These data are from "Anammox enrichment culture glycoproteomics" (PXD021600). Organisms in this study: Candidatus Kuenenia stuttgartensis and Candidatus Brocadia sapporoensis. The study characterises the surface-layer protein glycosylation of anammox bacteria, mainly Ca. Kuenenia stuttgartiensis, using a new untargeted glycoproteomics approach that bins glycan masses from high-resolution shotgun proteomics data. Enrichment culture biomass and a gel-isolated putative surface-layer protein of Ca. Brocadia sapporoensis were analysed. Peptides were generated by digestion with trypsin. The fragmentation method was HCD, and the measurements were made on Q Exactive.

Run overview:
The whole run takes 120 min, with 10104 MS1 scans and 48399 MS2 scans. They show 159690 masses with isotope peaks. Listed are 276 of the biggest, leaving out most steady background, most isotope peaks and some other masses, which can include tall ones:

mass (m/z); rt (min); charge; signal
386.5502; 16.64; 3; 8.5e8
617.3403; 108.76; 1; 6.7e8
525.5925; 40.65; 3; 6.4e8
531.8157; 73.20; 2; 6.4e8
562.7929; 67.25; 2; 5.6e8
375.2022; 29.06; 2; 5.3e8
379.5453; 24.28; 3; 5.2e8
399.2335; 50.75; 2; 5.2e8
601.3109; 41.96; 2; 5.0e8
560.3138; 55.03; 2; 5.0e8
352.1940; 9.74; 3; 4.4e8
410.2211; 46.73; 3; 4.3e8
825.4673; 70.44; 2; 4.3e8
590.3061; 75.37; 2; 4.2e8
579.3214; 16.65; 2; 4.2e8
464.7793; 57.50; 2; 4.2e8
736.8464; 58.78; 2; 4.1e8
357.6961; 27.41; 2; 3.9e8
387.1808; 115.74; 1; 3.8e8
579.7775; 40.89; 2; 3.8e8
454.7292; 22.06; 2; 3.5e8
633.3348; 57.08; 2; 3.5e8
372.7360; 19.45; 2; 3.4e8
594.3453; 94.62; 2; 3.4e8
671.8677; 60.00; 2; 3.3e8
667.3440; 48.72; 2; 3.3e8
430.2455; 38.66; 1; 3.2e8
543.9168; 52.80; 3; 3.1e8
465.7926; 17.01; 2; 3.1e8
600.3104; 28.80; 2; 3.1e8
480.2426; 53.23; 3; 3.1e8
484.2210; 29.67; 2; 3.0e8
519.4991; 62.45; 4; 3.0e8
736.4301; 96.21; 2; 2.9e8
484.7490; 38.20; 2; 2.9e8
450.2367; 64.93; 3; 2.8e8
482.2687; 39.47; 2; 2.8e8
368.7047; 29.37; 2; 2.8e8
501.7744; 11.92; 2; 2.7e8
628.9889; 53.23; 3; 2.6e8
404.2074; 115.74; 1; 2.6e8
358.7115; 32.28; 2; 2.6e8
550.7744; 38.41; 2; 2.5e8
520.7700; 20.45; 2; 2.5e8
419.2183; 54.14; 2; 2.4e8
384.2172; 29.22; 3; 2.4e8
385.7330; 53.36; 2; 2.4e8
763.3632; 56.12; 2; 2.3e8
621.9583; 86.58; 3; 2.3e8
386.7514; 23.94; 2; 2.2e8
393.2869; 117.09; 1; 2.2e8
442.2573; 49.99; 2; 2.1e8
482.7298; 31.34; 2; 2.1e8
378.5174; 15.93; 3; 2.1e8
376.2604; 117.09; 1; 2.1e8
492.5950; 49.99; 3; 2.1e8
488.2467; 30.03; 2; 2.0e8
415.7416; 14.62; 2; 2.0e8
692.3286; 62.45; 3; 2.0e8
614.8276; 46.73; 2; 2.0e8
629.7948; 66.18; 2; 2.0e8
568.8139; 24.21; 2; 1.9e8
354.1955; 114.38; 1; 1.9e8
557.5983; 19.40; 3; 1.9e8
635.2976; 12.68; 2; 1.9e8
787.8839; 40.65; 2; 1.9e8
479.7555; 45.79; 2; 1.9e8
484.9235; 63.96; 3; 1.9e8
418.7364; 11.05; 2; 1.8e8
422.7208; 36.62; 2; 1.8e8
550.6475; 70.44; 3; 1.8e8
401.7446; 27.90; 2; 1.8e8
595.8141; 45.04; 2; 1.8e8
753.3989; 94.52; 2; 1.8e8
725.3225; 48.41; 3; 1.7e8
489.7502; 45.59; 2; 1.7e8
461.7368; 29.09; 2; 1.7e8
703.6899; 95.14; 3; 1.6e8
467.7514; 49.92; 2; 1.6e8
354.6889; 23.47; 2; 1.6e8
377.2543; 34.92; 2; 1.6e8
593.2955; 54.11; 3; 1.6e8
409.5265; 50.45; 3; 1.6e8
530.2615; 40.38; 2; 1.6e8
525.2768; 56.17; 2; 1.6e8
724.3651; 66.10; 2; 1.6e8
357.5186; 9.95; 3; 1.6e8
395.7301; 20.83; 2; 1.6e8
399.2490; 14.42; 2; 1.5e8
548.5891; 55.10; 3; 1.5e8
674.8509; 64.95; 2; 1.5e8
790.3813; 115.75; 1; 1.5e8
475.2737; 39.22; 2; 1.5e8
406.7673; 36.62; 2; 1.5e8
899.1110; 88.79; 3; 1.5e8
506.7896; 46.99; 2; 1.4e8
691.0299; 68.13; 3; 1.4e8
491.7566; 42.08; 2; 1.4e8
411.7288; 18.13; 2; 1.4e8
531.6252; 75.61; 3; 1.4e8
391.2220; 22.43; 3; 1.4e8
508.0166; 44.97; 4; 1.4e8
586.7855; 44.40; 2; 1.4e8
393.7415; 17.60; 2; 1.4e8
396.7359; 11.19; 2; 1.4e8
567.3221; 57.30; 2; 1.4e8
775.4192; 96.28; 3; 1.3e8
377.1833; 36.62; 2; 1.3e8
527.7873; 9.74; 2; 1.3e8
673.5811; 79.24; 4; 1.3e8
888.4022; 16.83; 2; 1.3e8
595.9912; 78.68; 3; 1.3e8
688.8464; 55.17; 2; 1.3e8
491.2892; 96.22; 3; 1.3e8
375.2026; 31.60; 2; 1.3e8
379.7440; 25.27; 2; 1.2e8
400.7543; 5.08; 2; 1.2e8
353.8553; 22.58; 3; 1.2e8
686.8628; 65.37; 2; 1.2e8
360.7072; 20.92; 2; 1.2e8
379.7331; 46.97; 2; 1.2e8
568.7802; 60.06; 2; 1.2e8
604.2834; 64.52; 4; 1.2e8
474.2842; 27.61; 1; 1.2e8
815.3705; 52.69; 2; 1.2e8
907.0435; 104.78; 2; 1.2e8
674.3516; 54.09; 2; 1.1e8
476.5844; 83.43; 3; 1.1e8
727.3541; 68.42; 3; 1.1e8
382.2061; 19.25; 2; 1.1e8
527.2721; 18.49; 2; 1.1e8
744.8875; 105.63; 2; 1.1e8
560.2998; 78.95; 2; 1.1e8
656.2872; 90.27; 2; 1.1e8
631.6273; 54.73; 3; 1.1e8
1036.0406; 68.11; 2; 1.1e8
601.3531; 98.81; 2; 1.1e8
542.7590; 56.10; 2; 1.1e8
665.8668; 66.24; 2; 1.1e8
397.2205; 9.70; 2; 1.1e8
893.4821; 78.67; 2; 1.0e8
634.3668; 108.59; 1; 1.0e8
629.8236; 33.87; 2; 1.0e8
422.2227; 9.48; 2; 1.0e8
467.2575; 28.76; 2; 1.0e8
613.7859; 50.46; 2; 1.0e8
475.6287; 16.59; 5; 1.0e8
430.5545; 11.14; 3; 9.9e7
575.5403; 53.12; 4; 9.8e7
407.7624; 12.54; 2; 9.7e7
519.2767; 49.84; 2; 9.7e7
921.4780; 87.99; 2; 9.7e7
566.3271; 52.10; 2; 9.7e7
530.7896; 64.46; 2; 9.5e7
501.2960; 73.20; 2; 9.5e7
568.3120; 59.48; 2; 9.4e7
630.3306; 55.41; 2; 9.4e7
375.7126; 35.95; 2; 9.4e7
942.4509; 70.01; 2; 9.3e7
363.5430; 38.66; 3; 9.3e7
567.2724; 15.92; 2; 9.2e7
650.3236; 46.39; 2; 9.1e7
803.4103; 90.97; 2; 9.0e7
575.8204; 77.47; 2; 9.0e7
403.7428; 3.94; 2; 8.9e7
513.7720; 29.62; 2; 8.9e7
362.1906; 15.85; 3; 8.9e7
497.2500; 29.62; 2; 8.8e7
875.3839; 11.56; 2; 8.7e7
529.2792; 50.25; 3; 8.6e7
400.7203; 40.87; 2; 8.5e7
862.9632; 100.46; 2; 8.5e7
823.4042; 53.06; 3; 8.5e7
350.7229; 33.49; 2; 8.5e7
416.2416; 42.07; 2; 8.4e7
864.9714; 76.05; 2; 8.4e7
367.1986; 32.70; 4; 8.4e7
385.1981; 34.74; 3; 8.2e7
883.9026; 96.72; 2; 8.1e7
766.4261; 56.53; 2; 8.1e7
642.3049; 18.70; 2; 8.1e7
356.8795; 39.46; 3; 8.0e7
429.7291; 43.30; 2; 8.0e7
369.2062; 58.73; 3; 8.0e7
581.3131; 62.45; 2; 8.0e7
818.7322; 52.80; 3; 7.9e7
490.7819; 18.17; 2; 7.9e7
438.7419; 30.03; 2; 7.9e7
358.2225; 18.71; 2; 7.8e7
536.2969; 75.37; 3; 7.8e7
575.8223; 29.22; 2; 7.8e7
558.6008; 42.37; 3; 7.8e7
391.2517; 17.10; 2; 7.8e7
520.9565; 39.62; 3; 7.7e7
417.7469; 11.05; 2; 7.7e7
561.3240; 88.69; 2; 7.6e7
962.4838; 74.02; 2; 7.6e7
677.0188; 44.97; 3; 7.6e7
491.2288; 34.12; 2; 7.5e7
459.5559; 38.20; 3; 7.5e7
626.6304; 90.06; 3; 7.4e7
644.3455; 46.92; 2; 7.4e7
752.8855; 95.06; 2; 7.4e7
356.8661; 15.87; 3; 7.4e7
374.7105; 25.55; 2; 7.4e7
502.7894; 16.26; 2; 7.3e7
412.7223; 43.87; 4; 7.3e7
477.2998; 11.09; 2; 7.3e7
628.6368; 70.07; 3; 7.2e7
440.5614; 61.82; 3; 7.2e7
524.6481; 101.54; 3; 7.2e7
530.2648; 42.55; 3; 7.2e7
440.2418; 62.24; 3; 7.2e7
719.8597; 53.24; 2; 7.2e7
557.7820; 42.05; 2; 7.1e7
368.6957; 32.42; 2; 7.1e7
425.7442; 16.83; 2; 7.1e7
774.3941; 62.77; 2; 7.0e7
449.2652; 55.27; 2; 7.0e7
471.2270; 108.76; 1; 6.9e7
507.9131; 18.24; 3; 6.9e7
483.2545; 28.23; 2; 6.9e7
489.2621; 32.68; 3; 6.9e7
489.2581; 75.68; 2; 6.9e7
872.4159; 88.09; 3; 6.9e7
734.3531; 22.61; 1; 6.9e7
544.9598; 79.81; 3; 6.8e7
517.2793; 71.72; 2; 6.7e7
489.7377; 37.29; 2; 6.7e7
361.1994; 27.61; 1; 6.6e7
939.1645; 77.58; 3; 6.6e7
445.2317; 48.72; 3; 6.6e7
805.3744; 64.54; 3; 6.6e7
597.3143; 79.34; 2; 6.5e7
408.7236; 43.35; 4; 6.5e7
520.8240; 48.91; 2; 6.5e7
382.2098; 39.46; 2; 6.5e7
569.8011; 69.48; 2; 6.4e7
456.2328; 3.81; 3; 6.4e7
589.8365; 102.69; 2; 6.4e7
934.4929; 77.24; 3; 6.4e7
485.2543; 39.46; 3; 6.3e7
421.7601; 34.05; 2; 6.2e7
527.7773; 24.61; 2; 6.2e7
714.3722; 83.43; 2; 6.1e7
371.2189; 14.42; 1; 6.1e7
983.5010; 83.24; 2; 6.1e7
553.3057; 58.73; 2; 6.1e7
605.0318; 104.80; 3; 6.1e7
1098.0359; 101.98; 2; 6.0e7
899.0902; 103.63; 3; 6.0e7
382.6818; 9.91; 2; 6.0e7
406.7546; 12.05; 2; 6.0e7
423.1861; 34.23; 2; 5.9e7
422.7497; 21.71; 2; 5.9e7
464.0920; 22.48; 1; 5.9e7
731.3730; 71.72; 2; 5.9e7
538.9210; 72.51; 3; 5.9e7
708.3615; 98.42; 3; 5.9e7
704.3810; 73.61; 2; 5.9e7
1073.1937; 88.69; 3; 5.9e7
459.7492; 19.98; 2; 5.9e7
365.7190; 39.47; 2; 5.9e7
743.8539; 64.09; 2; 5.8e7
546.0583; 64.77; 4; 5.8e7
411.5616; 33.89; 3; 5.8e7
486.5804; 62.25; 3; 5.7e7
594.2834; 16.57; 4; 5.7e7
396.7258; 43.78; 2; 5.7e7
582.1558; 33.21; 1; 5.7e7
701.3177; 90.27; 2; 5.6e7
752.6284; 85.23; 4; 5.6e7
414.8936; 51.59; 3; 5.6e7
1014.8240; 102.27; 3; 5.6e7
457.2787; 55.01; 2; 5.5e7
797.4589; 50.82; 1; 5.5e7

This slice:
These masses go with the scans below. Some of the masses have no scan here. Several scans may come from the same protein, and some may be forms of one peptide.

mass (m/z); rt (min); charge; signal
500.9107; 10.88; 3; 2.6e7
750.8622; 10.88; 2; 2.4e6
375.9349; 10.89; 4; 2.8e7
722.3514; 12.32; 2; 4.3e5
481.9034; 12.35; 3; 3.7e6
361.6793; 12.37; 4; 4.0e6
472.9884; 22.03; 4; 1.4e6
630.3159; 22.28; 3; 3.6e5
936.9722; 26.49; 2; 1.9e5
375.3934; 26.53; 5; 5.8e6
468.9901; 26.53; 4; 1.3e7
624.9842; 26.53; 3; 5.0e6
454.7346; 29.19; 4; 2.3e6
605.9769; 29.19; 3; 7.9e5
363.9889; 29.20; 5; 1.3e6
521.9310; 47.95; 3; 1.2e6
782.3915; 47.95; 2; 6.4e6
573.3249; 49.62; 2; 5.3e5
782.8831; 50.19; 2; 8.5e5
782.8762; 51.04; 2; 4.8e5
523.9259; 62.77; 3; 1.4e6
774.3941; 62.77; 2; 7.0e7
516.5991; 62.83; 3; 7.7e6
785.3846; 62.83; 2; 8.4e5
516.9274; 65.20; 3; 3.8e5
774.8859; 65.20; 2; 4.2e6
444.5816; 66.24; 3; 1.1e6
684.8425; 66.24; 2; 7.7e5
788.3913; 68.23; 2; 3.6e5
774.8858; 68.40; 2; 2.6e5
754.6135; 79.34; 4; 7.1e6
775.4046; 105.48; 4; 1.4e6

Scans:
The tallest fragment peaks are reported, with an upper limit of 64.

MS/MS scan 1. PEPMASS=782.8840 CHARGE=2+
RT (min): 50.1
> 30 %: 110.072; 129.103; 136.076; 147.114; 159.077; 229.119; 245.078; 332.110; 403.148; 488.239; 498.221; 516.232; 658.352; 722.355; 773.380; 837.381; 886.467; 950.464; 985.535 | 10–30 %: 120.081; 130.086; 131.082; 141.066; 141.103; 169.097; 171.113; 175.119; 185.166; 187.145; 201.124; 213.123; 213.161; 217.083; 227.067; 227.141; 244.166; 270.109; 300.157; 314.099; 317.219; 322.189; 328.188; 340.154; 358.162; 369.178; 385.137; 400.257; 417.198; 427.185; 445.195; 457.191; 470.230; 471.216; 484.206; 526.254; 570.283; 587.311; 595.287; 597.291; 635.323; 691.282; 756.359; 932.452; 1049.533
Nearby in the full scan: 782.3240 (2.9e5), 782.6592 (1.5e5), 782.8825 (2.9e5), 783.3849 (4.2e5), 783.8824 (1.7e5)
Peptide: ASEDLVIN[Deamidated]SGNM[Oxidation]GIK [99%]
Source protein: Rhamnogalacturonan lyase domain-containing protein (kustd1713, Q1PZE4, Kuenenia stuttgartiensis)
What each peak is:
147.114  y1
317.219  y3
635.323  y6
722.355  y7
837.381  y8
950.464  y9
1049.533  y10
159.077  b2
403.148  b4
516.232  b5
129.103  y1-H2O
130.086  y1-NH3
400.257  y4-CH4SO
658.352  y7-CH4SO
773.380  y8-CH4SO
886.467  y9-CH4SO
932.452  y9-H2O
985.535  y10-CH4SO
141.066  b2-H2O
270.109  b3-H2O
385.137  b4-H2O
498.221  b5-H2O
597.291  b6-H2O
131.082  a2
488.239  a5
314.099  int. SED-H2O
328.188  int. DLV
332.110  int. SED
340.154  int. EDL-H2O
358.162  int. EDL
445.195  int. SEDL

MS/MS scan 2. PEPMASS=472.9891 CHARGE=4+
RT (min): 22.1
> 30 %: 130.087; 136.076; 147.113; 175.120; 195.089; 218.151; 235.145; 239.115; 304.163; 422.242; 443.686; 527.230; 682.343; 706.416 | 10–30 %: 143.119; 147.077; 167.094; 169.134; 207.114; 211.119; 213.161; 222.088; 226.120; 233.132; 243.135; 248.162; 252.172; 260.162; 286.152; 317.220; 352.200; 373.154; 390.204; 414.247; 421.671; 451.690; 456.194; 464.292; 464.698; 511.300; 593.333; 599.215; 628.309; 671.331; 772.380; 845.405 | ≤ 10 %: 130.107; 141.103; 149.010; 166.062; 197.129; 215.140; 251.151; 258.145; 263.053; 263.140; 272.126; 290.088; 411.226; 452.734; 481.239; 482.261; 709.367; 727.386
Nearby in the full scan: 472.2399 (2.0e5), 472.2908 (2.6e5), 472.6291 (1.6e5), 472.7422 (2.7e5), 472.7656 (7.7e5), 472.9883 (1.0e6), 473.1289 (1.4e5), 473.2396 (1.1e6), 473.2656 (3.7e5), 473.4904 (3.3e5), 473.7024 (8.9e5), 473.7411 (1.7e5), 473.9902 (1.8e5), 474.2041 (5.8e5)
Peptide: M[Oxidation]LKIDKDEQTC[Carbamidomethyl]GHGLK [90%]
Source protein: Rhamnogalacturonan lyase domain-containing protein (kustd1713, Q1PZE4, Kuenenia stuttgartiensis)
What each peak is:
147.113  y1
317.220  y3
511.300  y5
671.331  y6
772.380  y7
130.087  y1-NH3
197.129  b2-CH4SO
233.132  a2
Likely co-fragmented peptide: THIEFVAK (2+, m/z 472.77): y2 218.151, b2 239.115, b3 352.200, b4 481.239, y5 593.333, b5 628.309, y6 706.416

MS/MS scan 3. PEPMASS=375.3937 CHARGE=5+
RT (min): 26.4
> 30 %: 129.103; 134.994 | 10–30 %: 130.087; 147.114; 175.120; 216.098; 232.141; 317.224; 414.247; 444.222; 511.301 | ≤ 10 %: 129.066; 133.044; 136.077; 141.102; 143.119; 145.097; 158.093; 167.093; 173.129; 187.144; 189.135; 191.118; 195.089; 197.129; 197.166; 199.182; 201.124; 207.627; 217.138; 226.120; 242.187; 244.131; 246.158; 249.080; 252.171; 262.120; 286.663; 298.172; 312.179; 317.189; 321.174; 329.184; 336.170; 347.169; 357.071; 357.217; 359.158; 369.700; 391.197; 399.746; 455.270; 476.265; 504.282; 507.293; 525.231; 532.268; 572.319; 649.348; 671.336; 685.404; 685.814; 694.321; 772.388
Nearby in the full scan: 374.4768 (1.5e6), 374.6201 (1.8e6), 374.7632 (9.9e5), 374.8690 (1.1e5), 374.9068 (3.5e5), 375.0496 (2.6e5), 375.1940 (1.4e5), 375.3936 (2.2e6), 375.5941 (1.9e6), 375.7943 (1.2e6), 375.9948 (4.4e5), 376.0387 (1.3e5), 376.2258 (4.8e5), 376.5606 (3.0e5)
Relative to scan 2, the neutral mass is about 16.00 Da lighter. Shared peaks include scan 2's y1, y3, y5, y6 and y7.
Peptide: MLKIDKDEQTC[Carbamidomethyl]GHGLK [90%]
Source protein: Rhamnogalacturonan lyase domain-containing protein (kustd1713, Q1PZE4, Kuenenia stuttgartiensis)
What each peak is:
147.114  y1
317.224  y3
511.301  y5
671.336  y6
336.170  y6 2+
772.388  y7
694.321  y12 2+
129.103  y1-H2O
130.087  y1-NH3
242.187  y2-H2O
685.814  y12-NH3 2+
217.138  a2
133.044  immonium C(cam)

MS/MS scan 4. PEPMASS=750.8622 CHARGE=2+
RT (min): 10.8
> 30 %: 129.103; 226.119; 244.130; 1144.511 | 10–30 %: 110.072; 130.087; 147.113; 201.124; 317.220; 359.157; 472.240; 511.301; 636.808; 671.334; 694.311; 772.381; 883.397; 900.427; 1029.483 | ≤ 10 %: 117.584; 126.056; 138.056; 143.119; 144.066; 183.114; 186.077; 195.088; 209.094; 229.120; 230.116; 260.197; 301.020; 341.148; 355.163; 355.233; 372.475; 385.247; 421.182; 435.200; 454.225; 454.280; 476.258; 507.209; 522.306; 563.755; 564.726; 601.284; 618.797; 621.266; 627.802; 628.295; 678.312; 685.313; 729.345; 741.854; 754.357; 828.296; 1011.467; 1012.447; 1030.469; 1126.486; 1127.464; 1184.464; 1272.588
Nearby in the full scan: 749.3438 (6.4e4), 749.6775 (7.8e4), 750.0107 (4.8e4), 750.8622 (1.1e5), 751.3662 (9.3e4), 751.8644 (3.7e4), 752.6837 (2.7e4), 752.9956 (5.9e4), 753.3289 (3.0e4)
Against scan 3, the neutral mass is about 372.22 Da lighter. Recurring here: scan 3's y1, y3, y5, y6, y7 and y12 2+.
Peptide: IDKDEQTC[Carbamidomethyl]GHGLK [99%]
Source protein: Rhamnogalacturonan lyase domain-containing protein (kustd1713, Q1PZE4, Kuenenia stuttgartiensis)
What each peak is:
147.113  y1
260.197  y2
317.220  y3
454.280  y4
511.301  y5
671.334  y6
772.381  y7
1029.483  y9
1144.511  y10
636.808  y11 2+
694.311  y12 2+
229.120  b2
472.240  b4
601.284  b5
729.345  b6
621.266  b11 2+
129.103  y1-H2O
130.087  y1-NH3
1011.467  y9-H2O
1012.447  y9-NH3
1126.486  y10-H2O
563.755  y10-H2O 2+
627.802  y11-H2O 2+
628.295  y11-NH3 2+
685.313  y12-H2O 2+
454.225  b4-H2O
201.124  a2
741.854  precursor-H2O 2+
195.088  int. GH
230.116  int. QT
244.130  int. DK
359.157  int. DKD
110.072  immonium H

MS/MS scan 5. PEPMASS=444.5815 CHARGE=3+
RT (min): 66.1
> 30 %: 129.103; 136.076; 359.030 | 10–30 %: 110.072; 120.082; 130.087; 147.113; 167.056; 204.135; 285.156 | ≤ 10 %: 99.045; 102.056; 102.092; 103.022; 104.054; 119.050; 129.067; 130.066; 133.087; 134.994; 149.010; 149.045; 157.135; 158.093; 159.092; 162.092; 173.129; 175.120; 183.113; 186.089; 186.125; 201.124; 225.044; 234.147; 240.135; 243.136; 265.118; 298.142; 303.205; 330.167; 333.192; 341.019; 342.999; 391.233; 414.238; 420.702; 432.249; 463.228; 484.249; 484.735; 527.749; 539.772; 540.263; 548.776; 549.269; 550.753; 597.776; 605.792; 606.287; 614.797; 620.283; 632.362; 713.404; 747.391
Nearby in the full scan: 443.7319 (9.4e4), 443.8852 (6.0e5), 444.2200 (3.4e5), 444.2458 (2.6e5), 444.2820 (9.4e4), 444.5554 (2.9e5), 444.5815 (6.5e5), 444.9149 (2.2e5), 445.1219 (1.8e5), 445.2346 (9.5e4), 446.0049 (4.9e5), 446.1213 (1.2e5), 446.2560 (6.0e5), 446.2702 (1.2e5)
Peptide: NAVVSLDSIEVGK at M+1 [99%]
Source protein: Rhamnogalacturonan lyase domain-containing protein (kustd1713, Q1PZE4, Kuenenia stuttgartiensis)
What each peak is:
147.113  y1
204.135  y2
303.205  y3
432.249  y4
632.362  y6
747.391  y7
186.089  b2
285.156  b3
129.103  y1-H2O
130.087  y1-NH3
186.125  y2-H2O
414.238  y4-H2O
158.093  a2
102.056  immonium E

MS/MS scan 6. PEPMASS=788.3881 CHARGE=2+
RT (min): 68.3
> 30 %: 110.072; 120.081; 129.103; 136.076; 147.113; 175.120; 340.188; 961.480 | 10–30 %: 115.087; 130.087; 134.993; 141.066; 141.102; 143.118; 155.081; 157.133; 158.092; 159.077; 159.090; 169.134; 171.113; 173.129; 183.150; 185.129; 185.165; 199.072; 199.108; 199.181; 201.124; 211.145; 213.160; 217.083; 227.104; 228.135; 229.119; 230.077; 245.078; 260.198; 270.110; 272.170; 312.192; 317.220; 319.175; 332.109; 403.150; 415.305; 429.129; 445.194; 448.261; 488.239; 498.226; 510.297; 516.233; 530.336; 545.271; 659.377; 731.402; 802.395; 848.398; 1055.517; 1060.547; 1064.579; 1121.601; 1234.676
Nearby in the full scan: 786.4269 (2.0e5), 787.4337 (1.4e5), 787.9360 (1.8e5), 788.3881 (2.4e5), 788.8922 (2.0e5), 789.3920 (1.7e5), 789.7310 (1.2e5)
Compared with scan 1, this peptide measures about 11.01 Da heavier. Recurring here: that scan's b2, b4, b5, y1 and y3. Shifted by that mass: that scan's y8 to 848.398, y9 to 961.480, y10 to 1060.547.
Peptide: ASEDLVINS[Formyl]GNMGIK [85%]
Source protein: Rhamnogalacturonan lyase domain-containing protein (kustd1713, Q1PZE4, Kuenenia stuttgartiensis)
What each peak is:
147.113  y1
260.198  y2
317.220  y3
448.261  y4
848.398  y8
961.480  y9
1060.547  y10
159.077  b2
403.150  b4
516.233  b5
129.103  y1-H2O
130.087  y1-NH3
141.066  b2-H2O
270.110  b3-H2O
498.226  b5-H2O
488.239  a5
332.109  int. SED
445.194  int. SEDL

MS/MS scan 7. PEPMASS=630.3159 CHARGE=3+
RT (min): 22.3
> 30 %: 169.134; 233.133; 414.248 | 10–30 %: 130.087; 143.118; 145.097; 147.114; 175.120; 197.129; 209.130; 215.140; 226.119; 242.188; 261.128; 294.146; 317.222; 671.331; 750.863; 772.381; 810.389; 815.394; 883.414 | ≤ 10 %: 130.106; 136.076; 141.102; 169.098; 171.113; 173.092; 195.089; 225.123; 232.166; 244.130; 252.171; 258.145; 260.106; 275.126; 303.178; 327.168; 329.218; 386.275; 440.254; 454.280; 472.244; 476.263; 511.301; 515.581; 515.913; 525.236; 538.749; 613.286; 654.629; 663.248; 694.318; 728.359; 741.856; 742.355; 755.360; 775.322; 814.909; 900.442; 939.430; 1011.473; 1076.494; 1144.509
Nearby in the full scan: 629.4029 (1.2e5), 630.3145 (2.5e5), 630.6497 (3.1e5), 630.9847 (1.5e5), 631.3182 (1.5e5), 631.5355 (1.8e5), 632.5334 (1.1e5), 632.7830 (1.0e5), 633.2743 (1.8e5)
Same neutral mass as scan 2, in a different charge state and at about the same time. Shared peaks include scan 2's y1, y3, y5, y6 and y7.
Peptide: M[Oxidation]LKIDKDEQTC[Carbamidomethyl]GHGLK [99%]
Source protein: Rhamnogalacturonan lyase domain-containing protein (kustd1713, Q1PZE4, Kuenenia stuttgartiensis)
What each peak is:
147.114  y1
317.222  y3
454.280  y4
511.301  y5
671.331  y6
772.381  y7
900.442  y8
1144.509  y10
694.318  y12 2+
750.863  y13 2+
814.909  y14 2+
261.128  b2
130.087  y1-NH3
242.188  y2-H2O
755.360  y7-NH3
883.414  y8-NH3
1011.473  y9-H2O
741.856  y13-H2O 2+
742.355  y13-NH3 2+
197.129  b2-CH4SO
233.133  a2
472.244  int. IDKD

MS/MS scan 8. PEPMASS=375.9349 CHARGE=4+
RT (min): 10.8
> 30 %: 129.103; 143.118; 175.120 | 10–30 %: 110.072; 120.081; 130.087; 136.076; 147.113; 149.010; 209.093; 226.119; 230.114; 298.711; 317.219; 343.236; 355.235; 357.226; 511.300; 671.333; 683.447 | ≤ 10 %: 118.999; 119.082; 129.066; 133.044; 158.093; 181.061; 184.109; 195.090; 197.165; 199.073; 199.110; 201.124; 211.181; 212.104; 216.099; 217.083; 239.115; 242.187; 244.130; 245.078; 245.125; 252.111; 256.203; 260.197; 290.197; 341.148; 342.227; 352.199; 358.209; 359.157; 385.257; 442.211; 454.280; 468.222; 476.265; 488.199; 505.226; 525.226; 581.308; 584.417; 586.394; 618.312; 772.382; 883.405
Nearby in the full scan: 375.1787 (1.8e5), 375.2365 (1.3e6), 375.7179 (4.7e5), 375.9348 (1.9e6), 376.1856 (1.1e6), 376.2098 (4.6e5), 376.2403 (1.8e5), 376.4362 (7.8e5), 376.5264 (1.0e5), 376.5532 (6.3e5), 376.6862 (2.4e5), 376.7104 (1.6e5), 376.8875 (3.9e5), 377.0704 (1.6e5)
The same neutral mass as scan 4, at another charge and at about the same time. The peaks in common include that scan's y1, y2, y3, y4, y5, y6 and y7.
Peptide: IDKDEQTC[Carbamidomethyl]GHGLK [99%]
Source protein: Rhamnogalacturonan lyase domain-containing protein (kustd1713, Q1PZE4, Kuenenia stuttgartiensis)
What each peak is:
147.113  y1
260.197  y2
317.219  y3
454.280  y4
511.300  y5
671.333  y6
772.382  y7
129.103  y1-H2O
130.087  y1-NH3
242.187  y2-H2O
883.405  y8-NH3
442.211  y8-NH3 2+
201.124  a2
252.111  int. GHG
359.157  int. DKD
488.199  int. DKDE
110.072  immonium H
133.044  immonium C(cam)

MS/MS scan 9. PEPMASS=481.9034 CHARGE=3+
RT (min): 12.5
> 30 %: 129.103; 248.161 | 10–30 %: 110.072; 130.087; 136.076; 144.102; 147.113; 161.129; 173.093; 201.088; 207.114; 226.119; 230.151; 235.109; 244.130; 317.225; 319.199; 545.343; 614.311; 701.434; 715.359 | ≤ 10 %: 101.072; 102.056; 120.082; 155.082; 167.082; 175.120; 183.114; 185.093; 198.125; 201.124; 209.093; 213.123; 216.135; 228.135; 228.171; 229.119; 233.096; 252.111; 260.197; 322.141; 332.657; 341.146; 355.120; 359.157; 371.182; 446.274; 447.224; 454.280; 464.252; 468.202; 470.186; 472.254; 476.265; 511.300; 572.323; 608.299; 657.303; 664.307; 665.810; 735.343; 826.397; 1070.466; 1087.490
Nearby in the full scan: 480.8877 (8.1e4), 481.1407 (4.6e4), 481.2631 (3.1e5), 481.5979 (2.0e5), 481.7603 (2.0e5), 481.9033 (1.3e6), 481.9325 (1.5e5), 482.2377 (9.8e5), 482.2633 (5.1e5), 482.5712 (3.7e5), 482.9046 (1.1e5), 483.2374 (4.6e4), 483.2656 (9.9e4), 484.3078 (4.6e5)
Against scan 4, this peptide measures about 57.02 Da lighter. Shared peaks include that scan's b2, y1, y2, y4 and y5. Shifted by that mass, divided by the ion's charge: that scan's y6 to 614.311, y7 to 715.359, y10 to 1087.490, y11 2+ to 608.299, y12 2+ to 665.810.
Peptide: IDKDEQTCGHGLK [99%]
Source protein: Rhamnogalacturonan lyase domain-containing protein (kustd1713, Q1PZE4, Kuenenia stuttgartiensis)
What each peak is:
147.113  y1
260.197  y2
454.280  y4
511.300  y5
614.311  y6
715.359  y7
1087.490  y10
608.299  y11 2+
665.810  y12 2+
229.119  b2
129.103  y1-H2O
130.087  y1-NH3
826.397  y8-NH3
1070.466  y10-NH3
657.303  y12-NH3 2+
201.124  a2
101.072  immonium Q
102.056  immonium E
110.072  immonium H

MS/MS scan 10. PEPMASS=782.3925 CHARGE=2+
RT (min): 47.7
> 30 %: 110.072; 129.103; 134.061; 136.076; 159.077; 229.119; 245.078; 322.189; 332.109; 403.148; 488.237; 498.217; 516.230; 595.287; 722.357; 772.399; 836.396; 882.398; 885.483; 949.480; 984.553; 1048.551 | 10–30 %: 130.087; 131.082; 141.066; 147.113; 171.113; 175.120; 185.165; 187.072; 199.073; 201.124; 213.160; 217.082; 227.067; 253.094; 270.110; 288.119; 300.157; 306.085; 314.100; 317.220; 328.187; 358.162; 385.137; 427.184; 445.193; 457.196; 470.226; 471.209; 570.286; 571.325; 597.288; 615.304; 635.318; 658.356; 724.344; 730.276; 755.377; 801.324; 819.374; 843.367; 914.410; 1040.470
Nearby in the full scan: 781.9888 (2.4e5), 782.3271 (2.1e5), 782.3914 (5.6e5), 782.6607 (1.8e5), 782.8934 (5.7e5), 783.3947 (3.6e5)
Against scan 1, this peptide measures about 0.98 Da lighter. The peaks in common include scan 1's b2, b4, b5, y1, y3, y6 and y7. Shifted by that mass: that scan's y8 to 836.396, y9 to 949.480, y10 to 1048.551.
Peptide: ASEDLVINSGNM[Oxidation]GIK [99%]
Source protein: Rhamnogalacturonan lyase domain-containing protein (kustd1713, Q1PZE4, Kuenenia stuttgartiensis)
What each peak is:
147.113  y1
317.220  y3
635.318  y6
722.357  y7
836.396  y8
949.480  y9
1048.551  y10
159.077  b2
288.119  b3
403.148  b4
516.230  b5
615.304  b6
129.103  y1-H2O
130.087  y1-NH3
571.325  y6-CH4SO
658.356  y7-CH4SO
772.399  y8-CH4SO
819.374  y8-NH3
885.483  y9-CH4SO
984.553  y10-CH4SO
141.066  b2-H2O
270.110  b3-H2O
385.137  b4-H2O
498.217  b5-H2O
597.288  b6-H2O
131.082  a2
488.237  a5
314.100  int. SED-H2O
328.187  int. DLV
332.109  int. SED
358.162  int. EDL
445.193  int. SEDL

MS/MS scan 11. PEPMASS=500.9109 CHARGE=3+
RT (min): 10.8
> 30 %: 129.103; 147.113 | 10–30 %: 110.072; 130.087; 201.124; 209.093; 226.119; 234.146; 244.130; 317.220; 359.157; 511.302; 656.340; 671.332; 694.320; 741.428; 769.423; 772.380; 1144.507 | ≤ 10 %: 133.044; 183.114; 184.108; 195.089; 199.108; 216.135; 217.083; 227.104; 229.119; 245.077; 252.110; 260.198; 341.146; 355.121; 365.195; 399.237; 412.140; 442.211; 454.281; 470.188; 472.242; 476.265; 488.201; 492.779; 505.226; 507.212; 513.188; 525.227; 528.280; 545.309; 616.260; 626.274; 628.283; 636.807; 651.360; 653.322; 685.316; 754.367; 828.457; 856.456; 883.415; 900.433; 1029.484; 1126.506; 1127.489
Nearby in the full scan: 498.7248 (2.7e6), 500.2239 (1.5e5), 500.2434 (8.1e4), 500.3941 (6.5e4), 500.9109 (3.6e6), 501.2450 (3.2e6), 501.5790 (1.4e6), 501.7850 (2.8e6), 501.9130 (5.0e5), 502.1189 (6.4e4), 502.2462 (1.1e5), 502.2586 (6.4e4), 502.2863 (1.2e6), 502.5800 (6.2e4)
The same neutral mass as scan 8, at another charge and at about the same time. Recurring here: that scan's y1, y2, y3, y4, y5, y6 and y7.
Peptide: IDKDEQTC[Carbamidomethyl]GHGLK [99%]
Source protein: Rhamnogalacturonan lyase domain-containing protein (kustd1713, Q1PZE4, Kuenenia stuttgartiensis)
What each peak is:
147.113  y1
260.198  y2
317.220  y3
454.281  y4
511.302  y5
671.332  y6
772.380  y7
900.433  y8
1029.484  y9
1144.507  y10
636.807  y11 2+
694.320  y12 2+
229.119  b2
472.242  b4
129.103  y1-H2O
130.087  y1-NH3
754.367  y7-H2O
883.415  y8-NH3
442.211  y8-NH3 2+
1126.506  y10-H2O
1127.489  y10-NH3
685.316  y12-H2O 2+
201.124  a2
195.089  int. GH
216.135  int. DK-CO
217.083  int. DE-CO
244.130  int. DK
245.077  int. DE
252.110  int. GHG
355.121  int. C[Carbamidomethyl]GH
359.157  int. DKD
365.195  int. GHGL
412.140  int. C[Carbamidomethyl]GHG
488.201  int. DKDE
110.072  immonium H
133.044  immonium C(cam)
Likely co-fragmented peptide: RIEEQLSK (2+, m/z 501.78): y2 234.146, b3 399.237, b4 528.280, b5 656.340, b6 769.423, b7 856.456

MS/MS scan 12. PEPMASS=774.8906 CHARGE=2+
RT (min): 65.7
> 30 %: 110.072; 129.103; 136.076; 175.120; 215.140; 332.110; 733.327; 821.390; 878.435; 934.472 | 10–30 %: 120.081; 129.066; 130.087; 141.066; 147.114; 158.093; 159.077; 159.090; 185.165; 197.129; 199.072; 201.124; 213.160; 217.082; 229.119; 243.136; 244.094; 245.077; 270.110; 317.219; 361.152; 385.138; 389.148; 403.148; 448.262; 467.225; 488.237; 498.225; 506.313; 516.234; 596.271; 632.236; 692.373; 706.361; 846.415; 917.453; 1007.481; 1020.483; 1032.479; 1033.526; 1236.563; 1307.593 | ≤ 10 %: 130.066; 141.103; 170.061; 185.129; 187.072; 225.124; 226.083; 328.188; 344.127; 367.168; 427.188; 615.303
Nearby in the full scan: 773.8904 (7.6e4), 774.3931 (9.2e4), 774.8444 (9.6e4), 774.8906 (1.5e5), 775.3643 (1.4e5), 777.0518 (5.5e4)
Against scan 1, the neutral mass is about 15.99 Da lighter. Shared peaks include that scan's b2, b4, b5, y1 and y3. Shifted by that mass: that scan's y7 to 706.361, y8 to 821.390, y9 to 934.472.
Peptide: ASEDLVIN[Deamidated]SGNMGIK [95%]
Source protein: Rhamnogalacturonan lyase domain-containing protein (kustd1713, Q1PZE4, Kuenenia stuttgartiensis)
What each peak is:
147.114  y1
317.219  y3
448.262  y4
706.361  y7
821.390  y8
934.472  y9
159.077  b2
403.148  b4
516.234  b5
615.303  b6
129.103  y1-H2O
130.087  y1-NH3
917.453  y9-NH3
141.066  b2-H2O
270.110  b3-H2O
385.138  b4-H2O
498.225  b5-H2O
488.237  a5
328.188  int. DLV
332.110  int. SED

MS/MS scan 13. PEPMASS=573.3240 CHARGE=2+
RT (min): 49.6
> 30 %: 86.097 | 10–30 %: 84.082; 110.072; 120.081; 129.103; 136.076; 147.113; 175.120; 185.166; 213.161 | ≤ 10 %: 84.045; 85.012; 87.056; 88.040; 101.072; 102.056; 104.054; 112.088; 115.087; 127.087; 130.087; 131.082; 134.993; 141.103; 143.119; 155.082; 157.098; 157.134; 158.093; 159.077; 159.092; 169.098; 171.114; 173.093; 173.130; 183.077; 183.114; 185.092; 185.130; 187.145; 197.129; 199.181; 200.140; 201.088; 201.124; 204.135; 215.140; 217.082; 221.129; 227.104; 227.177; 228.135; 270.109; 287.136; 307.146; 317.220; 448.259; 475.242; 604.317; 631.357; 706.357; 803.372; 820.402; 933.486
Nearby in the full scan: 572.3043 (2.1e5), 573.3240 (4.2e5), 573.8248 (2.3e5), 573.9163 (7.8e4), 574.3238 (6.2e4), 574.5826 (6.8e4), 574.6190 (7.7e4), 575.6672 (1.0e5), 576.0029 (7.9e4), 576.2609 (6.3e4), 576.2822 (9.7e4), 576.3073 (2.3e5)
Against scan 12, the neutral mass is about 403.13 Da lighter. Recurring here: scan 12's y1, y3, y4 and y7.
Peptide: LVINSGNMGIK [90%]
Source protein: Rhamnogalacturonan lyase domain-containing protein (kustd1713, Q1PZE4, Kuenenia stuttgartiensis)
What each peak is:
147.113  y1
317.220  y3
448.259  y4
706.357  y7
820.402  y8
933.486  y9
213.161  b2
129.103  y1-H2O
130.087  y1-NH3
803.372  y8-NH3
185.166  a2
84.082  immonium K-NH3
86.097  immonium L/I
87.056  immonium N
104.054  immonium M

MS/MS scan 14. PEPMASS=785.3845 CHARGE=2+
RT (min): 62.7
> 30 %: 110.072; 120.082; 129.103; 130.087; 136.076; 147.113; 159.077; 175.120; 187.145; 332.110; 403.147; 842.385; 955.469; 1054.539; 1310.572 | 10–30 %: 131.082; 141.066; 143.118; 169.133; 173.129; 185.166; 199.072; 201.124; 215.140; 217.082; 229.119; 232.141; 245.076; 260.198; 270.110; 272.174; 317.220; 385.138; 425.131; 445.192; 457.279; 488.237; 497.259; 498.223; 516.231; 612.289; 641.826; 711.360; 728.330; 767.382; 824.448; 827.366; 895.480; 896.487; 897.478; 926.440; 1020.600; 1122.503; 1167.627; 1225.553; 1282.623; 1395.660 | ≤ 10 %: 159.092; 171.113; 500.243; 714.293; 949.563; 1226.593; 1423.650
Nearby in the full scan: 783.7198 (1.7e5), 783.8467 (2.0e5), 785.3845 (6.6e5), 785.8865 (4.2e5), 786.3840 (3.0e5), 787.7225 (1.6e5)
Peptide: no confident match

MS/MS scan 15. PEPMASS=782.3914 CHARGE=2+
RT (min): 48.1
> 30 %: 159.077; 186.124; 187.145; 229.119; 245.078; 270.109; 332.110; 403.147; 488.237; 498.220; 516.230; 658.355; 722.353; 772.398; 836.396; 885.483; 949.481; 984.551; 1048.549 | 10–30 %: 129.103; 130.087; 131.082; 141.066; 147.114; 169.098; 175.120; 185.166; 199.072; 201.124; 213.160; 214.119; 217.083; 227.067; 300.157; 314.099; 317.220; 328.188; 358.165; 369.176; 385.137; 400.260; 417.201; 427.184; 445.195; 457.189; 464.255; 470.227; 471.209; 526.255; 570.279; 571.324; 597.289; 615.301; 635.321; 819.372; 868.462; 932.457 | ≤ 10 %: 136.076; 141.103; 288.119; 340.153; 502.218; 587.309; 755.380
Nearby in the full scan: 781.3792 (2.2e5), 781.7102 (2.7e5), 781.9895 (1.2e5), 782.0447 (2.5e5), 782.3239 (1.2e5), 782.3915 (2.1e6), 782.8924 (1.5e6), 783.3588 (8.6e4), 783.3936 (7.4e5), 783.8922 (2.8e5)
Same precursor as scan 10 and at about the same time. The peaks in common include that scan's b6, y1, y3, y6, y7, y8, y9 and y10.
Peptide: ASEDLVINSGNM[Oxidation]GIK [99%]
Source protein: Rhamnogalacturonan lyase domain-containing protein (kustd1713, Q1PZE4, Kuenenia stuttgartiensis)
What each peak is:
147.114  y1
317.220  y3
464.255  y4
635.321  y6
722.353  y7
836.396  y8
949.481  y9
1048.549  y10
159.077  b2
288.119  b3
403.147  b4
516.230  b5
615.301  b6
129.103  y1-H2O
130.087  y1-NH3
400.260  y4-CH4SO
571.324  y6-CH4SO
658.355  y7-CH4SO
772.398  y8-CH4SO
819.372  y8-NH3
885.483  y9-CH4SO
932.457  y9-NH3
984.551  y10-CH4SO
141.066  b2-H2O
270.109  b3-H2O
385.137  b4-H2O
498.220  b5-H2O
597.289  b6-H2O
131.082  a2
488.237  a5
587.309  a6
185.166  int. LV-CO
199.072  int. SE-H2O
201.124  int. DL-CO
213.160  int. LV
217.083  int. SE
227.067  int. ED-H2O
229.119  int. DL
245.078  int. ED
314.099  int. SED-H2O
328.188  int. DLV
332.110  int. SED
340.153  int. EDL-H2O
358.165  int. EDL
445.195  int. SEDL

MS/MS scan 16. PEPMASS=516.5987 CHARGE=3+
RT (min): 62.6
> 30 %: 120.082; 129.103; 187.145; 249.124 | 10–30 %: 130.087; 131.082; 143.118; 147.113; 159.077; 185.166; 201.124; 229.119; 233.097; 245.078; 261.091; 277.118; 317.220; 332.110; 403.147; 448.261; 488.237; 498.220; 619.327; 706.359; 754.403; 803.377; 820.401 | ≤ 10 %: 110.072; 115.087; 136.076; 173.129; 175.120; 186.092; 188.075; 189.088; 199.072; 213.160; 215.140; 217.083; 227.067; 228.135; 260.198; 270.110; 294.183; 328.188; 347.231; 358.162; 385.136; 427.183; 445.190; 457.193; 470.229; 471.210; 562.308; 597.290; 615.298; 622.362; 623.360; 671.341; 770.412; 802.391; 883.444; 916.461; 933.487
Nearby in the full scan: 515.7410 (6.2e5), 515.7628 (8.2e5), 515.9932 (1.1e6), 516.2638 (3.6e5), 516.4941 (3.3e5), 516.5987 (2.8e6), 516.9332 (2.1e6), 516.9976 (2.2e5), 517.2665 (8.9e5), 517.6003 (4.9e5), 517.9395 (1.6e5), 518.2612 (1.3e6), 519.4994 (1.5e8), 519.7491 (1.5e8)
Against scan 12, this peptide measures about 0.99 Da lighter. Recurring here: scan 12's b2, b4, b6, y1, y3, y4 and y7. Shifted by that mass: scan 12's y8 to 820.401, y9 to 933.487.
Peptide: ASEDLVINSGNMGIK [99%]
Source protein: Rhamnogalacturonan lyase domain-containing protein (kustd1713, Q1PZE4, Kuenenia stuttgartiensis)
What each peak is:
147.113  y1
260.198  y2
317.220  y3
448.261  y4
562.308  y5
619.327  y6
706.359  y7
820.401  y8
933.487  y9
159.077  b2
403.147  b4
615.298  b6
129.103  y1-H2O
130.087  y1-NH3
802.391  y8-H2O
803.377  y8-NH3
916.461  y9-NH3
270.110  b3-H2O
385.136  b4-H2O
498.220  b5-H2O
597.290  b6-H2O
131.082  a2
328.188  int. DLV
332.110  int. SED
358.162  int. EDL

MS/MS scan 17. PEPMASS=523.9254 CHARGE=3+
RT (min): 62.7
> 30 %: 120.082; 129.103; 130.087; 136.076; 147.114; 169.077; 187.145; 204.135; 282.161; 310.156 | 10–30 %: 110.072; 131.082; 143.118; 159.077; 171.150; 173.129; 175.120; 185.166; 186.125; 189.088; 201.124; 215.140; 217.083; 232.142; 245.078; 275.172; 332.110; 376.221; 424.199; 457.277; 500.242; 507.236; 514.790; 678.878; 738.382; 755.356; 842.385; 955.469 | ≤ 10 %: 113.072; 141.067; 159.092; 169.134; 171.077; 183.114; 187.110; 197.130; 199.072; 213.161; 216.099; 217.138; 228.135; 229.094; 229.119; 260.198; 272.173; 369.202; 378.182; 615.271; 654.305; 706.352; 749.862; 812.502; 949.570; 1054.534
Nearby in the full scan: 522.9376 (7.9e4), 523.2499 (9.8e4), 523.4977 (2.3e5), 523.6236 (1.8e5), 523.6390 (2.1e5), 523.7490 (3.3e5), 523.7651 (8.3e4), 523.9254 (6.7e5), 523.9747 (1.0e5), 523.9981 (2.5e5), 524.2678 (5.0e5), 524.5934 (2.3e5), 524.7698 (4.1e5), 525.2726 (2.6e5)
Peptide: none found

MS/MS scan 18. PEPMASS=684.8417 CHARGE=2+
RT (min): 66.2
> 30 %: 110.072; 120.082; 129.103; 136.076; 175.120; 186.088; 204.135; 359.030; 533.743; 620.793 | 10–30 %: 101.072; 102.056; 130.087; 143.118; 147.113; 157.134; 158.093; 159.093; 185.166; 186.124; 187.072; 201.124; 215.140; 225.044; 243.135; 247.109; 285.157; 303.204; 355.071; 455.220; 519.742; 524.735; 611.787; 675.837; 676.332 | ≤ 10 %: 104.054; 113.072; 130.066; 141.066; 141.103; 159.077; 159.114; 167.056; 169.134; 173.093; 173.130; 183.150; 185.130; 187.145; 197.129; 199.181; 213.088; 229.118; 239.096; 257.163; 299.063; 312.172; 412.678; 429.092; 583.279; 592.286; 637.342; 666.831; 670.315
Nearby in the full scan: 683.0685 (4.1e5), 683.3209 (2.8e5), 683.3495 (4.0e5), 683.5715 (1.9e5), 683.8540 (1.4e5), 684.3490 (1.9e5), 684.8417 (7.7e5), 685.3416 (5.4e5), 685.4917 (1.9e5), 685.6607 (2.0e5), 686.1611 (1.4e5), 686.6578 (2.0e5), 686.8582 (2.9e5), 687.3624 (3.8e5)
Peptide: unassigned

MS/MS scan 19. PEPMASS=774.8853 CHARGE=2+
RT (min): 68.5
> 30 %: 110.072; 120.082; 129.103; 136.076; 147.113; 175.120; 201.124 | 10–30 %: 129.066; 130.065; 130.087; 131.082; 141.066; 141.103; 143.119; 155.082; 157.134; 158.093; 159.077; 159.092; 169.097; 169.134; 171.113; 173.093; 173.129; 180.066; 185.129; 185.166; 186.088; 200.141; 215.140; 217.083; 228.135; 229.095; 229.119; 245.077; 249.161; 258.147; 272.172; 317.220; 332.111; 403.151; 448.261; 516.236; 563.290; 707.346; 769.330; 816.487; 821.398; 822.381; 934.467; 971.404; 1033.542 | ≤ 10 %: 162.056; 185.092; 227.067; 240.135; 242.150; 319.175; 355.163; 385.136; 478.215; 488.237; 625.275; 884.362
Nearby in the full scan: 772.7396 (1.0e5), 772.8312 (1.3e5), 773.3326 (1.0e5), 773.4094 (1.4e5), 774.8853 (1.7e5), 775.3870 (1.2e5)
Same precursor as scan 12, but 3 min later. A modification may sit on another residue here, which would move the fragments between the two sites. The peaks in common include that scan's b2, b4, b5, y1, y3, y4, y8 and y9.
Peptide: ASEDLVINSGN[Deamidated]MGIK [98%]
Source protein: Rhamnogalacturonan lyase domain-containing protein (kustd1713, Q1PZE4, Kuenenia stuttgartiensis)
What each peak is:
147.113  y1
317.220  y3
448.261  y4
563.290  y5
707.346  y7
821.398  y8
934.467  y9
1033.542  y10
159.077  b2
403.151  b4
516.236  b5
129.103  y1-H2O
130.087  y1-NH3
141.066  b2-H2O
385.136  b4-H2O
131.082  a2
488.237  a5
332.111  int. SED

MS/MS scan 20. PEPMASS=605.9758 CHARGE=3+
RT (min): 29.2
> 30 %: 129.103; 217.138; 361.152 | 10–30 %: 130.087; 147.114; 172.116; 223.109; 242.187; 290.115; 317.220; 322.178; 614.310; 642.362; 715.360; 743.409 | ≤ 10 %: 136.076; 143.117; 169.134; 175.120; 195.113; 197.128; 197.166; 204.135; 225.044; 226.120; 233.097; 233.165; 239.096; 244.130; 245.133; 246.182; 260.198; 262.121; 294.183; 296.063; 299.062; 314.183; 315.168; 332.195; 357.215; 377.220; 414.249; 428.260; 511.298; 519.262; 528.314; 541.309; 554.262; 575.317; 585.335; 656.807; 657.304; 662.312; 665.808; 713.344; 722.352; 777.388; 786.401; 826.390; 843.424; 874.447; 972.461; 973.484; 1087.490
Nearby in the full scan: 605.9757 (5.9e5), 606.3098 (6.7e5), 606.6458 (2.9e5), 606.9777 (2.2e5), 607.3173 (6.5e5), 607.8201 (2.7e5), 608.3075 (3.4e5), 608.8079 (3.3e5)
Relative to scan 3, the neutral mass is about 57.03 Da lighter. Shared peaks include that scan's y1, y3 and y5. Shifted by that mass, divided by the ion's charge: that scan's y6 to 614.310, y7 to 715.360, y12 2+ to 665.808.
Peptide: MLKIDKDEQTCGHGLK [99%]
Source protein: Rhamnogalacturonan lyase domain-containing protein (kustd1713, Q1PZE4, Kuenenia stuttgartiensis)
What each peak is:
147.114  y1
260.198  y2
317.220  y3
511.298  y5
614.310  y6
715.360  y7
843.424  y8
972.461  y9
1087.490  y10
665.808  y12 2+
722.352  y13 2+
786.401  y14 2+
245.133  b2
129.103  y1-H2O
130.087  y1-NH3
242.187  y2-H2O
826.390  y8-NH3
656.807  y12-H2O 2+
713.344  y13-H2O 2+
777.388  y14-H2O 2+
217.138  a2
357.215  int. KID
657.304  y12-H2O 2+ 13C

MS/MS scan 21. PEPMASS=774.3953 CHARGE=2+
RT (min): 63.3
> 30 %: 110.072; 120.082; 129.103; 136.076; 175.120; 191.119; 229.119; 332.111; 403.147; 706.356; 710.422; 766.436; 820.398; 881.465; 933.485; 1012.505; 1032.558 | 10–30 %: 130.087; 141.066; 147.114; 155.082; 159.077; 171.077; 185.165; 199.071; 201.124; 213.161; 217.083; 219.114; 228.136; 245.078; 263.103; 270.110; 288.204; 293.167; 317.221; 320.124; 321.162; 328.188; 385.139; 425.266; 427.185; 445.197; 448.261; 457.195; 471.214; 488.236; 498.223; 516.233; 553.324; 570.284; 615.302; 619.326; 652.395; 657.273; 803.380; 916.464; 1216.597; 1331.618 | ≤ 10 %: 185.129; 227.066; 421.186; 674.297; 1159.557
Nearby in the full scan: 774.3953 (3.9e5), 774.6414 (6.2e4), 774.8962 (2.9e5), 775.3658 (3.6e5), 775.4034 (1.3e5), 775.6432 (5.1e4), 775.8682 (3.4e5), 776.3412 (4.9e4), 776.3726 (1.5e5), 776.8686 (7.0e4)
Same neutral mass as scan 16, in a different charge state. Recurring here: scan 16's b6, y1, y3, y4, y6, y7, y8 and y9.
Peptide: ASEDLVINSGNMGIK [99%]
Source protein: Rhamnogalacturonan lyase domain-containing protein (kustd1713, Q1PZE4, Kuenenia stuttgartiensis)
What each peak is:
147.114  y1
317.221  y3
448.261  y4
619.326  y6
706.356  y7
820.398  y8
933.485  y9
1032.558  y10
159.077  b2
403.147  b4
516.233  b5
615.302  b6
129.103  y1-H2O
130.087  y1-NH3
803.380  y8-NH3
916.464  y9-NH3
141.066  b2-H2O
270.110  b3-H2O
385.139  b4-H2O
498.223  b5-H2O
488.236  a5
328.188  int. DLV
332.111  int. SED
445.197  int. SEDL

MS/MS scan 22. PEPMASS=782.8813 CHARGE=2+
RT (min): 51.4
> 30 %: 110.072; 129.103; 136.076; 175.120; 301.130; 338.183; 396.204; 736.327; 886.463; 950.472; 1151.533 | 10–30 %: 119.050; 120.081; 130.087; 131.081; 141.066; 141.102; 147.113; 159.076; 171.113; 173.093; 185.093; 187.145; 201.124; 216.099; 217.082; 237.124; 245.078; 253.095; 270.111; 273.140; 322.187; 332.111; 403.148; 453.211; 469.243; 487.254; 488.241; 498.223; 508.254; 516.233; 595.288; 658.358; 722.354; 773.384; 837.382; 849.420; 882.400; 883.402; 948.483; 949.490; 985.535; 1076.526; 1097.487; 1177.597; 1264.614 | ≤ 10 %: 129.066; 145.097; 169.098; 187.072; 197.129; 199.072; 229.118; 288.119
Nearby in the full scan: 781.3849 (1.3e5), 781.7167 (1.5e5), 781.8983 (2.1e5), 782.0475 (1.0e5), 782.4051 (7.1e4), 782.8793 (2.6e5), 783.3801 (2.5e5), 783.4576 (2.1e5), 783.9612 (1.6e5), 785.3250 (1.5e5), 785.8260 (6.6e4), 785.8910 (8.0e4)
Same precursor as scan 1. Recurring here: that scan's b2, b4, b5, y1, y7, y8 and y9.
Peptide: ASEDLVIN[Deamidated]SGNM[Oxidation]GIK [98%]
Source protein: Rhamnogalacturonan lyase domain-containing protein (kustd1713, Q1PZE4, Kuenenia stuttgartiensis)
What each peak is:
147.113  y1
722.354  y7
837.382  y8
950.472  y9
159.076  b2
288.119  b3
403.148  b4
516.233  b5
129.103  y1-H2O
130.087  y1-NH3
658.358  y7-CH4SO
773.384  y8-CH4SO
886.463  y9-CH4SO
985.535  y10-CH4SO
141.066  b2-H2O
270.111  b3-H2O
498.223  b5-H2O
131.081  a2
488.241  a5

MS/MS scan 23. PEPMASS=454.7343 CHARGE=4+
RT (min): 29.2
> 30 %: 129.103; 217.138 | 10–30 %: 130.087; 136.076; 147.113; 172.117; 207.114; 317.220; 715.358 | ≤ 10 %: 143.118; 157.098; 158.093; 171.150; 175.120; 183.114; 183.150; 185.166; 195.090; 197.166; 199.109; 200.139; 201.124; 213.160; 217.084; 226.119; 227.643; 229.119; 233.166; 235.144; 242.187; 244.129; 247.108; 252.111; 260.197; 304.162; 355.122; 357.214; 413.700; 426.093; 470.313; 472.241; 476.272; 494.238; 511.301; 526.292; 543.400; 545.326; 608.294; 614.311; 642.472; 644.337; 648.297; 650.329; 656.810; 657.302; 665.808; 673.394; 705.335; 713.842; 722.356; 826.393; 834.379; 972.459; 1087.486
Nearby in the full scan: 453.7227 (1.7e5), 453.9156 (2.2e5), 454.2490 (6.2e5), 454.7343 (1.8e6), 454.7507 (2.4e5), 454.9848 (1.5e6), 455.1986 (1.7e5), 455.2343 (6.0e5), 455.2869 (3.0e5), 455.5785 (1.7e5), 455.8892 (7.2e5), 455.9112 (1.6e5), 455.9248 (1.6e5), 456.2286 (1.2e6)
The same neutral mass as scan 20, in a different charge state and at about the same time. Recurring here: that scan's y3, y5, y6, y7, y9, y10, y12 2+ and y13 2+.
Peptide: MLKIDKDEQTCGHGLK [99%]
Source protein: Rhamnogalacturonan lyase domain-containing protein (kustd1713, Q1PZE4, Kuenenia stuttgartiensis)
What each peak is:
147.113  y1
260.197  y2
317.220  y3
227.643  y4 2+
511.301  y5
614.311  y6
715.358  y7
972.459  y9
1087.486  y10
608.294  y11 2+
665.808  y12 2+
722.356  y13 2+
129.103  y1-H2O
130.087  y1-NH3
242.187  y2-H2O
826.393  y8-NH3
413.700  y8-NH3 2+
656.810  y12-H2O 2+
657.302  y12-NH3 2+
713.842  y13-NH3 2+
235.144  b4-NH3 2+
217.138  a2
252.111  int. GHG
355.122  int. CGHG
357.214  int. KID
472.241  int. IDKD

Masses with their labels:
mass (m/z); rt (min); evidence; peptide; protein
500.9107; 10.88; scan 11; IDKDEQTC[Carbamidomethyl]GHGLK; Rhamnogalacturonan lyase domain-containing protein (Q1PZE4)
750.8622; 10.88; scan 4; IDKDEQTC[Carbamidomethyl]GHGLK; Rhamnogalacturonan lyase domain-containing protein (Q1PZE4)
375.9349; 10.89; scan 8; IDKDEQTC[Carbamidomethyl]GHGLK; Rhamnogalacturonan lyase domain-containing protein (Q1PZE4)
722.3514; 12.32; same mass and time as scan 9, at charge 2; IDKDEQTCGHGLK; Rhamnogalacturonan lyase domain-containing protein (Q1PZE4)
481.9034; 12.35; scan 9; IDKDEQTCGHGLK; Rhamnogalacturonan lyase domain-containing protein (Q1PZE4)
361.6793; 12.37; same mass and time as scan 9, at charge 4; IDKDEQTCGHGLK; Rhamnogalacturonan lyase domain-containing protein (Q1PZE4)
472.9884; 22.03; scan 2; M[Oxidation]LKIDKDEQTC[Carbamidomethyl]GHGLK; Rhamnogalacturonan lyase domain-containing protein (Q1PZE4)
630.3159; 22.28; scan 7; M[Oxidation]LKIDKDEQTC[Carbamidomethyl]GHGLK; Rhamnogalacturonan lyase domain-containing protein (Q1PZE4)
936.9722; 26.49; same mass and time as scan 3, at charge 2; MLKIDKDEQTC[Carbamidomethyl]GHGLK; Rhamnogalacturonan lyase domain-containing protein (Q1PZE4)
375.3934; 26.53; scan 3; MLKIDKDEQTC[Carbamidomethyl]GHGLK; Rhamnogalacturonan lyase domain-containing protein (Q1PZE4)
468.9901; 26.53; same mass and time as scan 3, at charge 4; MLKIDKDEQTC[Carbamidomethyl]GHGLK; Rhamnogalacturonan lyase domain-containing protein (Q1PZE4)
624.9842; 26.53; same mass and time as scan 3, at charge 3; MLKIDKDEQTC[Carbamidomethyl]GHGLK; Rhamnogalacturonan lyase domain-containing protein (Q1PZE4)
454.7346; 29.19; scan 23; MLKIDKDEQTCGHGLK; Rhamnogalacturonan lyase domain-containing protein (Q1PZE4)
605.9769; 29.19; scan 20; MLKIDKDEQTCGHGLK; Rhamnogalacturonan lyase domain-containing protein (Q1PZE4)
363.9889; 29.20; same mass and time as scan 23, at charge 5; MLKIDKDEQTCGHGLK; Rhamnogalacturonan lyase domain-containing protein (Q1PZE4)
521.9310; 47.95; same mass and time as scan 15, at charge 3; ASEDLVINSGNM[Oxidation]GIK; Rhamnogalacturonan lyase domain-containing protein (Q1PZE4)
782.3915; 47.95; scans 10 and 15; ASEDLVINSGNM[Oxidation]GIK; Rhamnogalacturonan lyase domain-containing protein (Q1PZE4)
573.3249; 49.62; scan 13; LVINSGNMGIK; Rhamnogalacturonan lyase domain-containing protein (Q1PZE4)
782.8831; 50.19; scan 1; ASEDLVIN[Deamidated]SGNM[Oxidation]GIK; Rhamnogalacturonan lyase domain-containing protein (Q1PZE4)
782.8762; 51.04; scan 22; ASEDLVIN[Deamidated]SGNM[Oxidation]GIK; Rhamnogalacturonan lyase domain-containing protein (Q1PZE4)
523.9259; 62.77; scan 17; not assigned; -
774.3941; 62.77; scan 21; ASEDLVINSGNMGIK; Rhamnogalacturonan lyase domain-containing protein (Q1PZE4)
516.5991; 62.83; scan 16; ASEDLVINSGNMGIK; Rhamnogalacturonan lyase domain-containing protein (Q1PZE4)
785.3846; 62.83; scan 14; not assigned; -
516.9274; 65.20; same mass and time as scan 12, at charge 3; ASEDLVIN[Deamidated]SGNMGIK; Rhamnogalacturonan lyase domain-containing protein (Q1PZE4)
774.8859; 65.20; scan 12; ASEDLVIN[Deamidated]SGNMGIK; Rhamnogalacturonan lyase domain-containing protein (Q1PZE4)
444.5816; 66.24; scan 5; NAVVSLDSIEVGK at M+1; Rhamnogalacturonan lyase domain-containing protein (Q1PZE4)
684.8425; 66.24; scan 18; not assigned; -
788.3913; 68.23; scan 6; ASEDLVINS[Formyl]GNMGIK; Rhamnogalacturonan lyase domain-containing protein (Q1PZE4)
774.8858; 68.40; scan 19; ASEDLVINSGN[Deamidated]MGIK; Rhamnogalacturonan lyase domain-containing protein (Q1PZE4)
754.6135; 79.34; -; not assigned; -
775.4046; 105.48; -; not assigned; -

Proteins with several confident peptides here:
- Scans 1, 2, 3, 4, 5, 6, 7, 8, 9, 10, 11, 12, 13, 15, 16, 19, 20, 21, 22 and 23: 5 peptides of Rhamnogalacturonan lyase domain-containing protein (kustd1713, Q1PZE4, Kuenenia stuttgartiensis). These scans cover residues 64-107 of its 252 residues.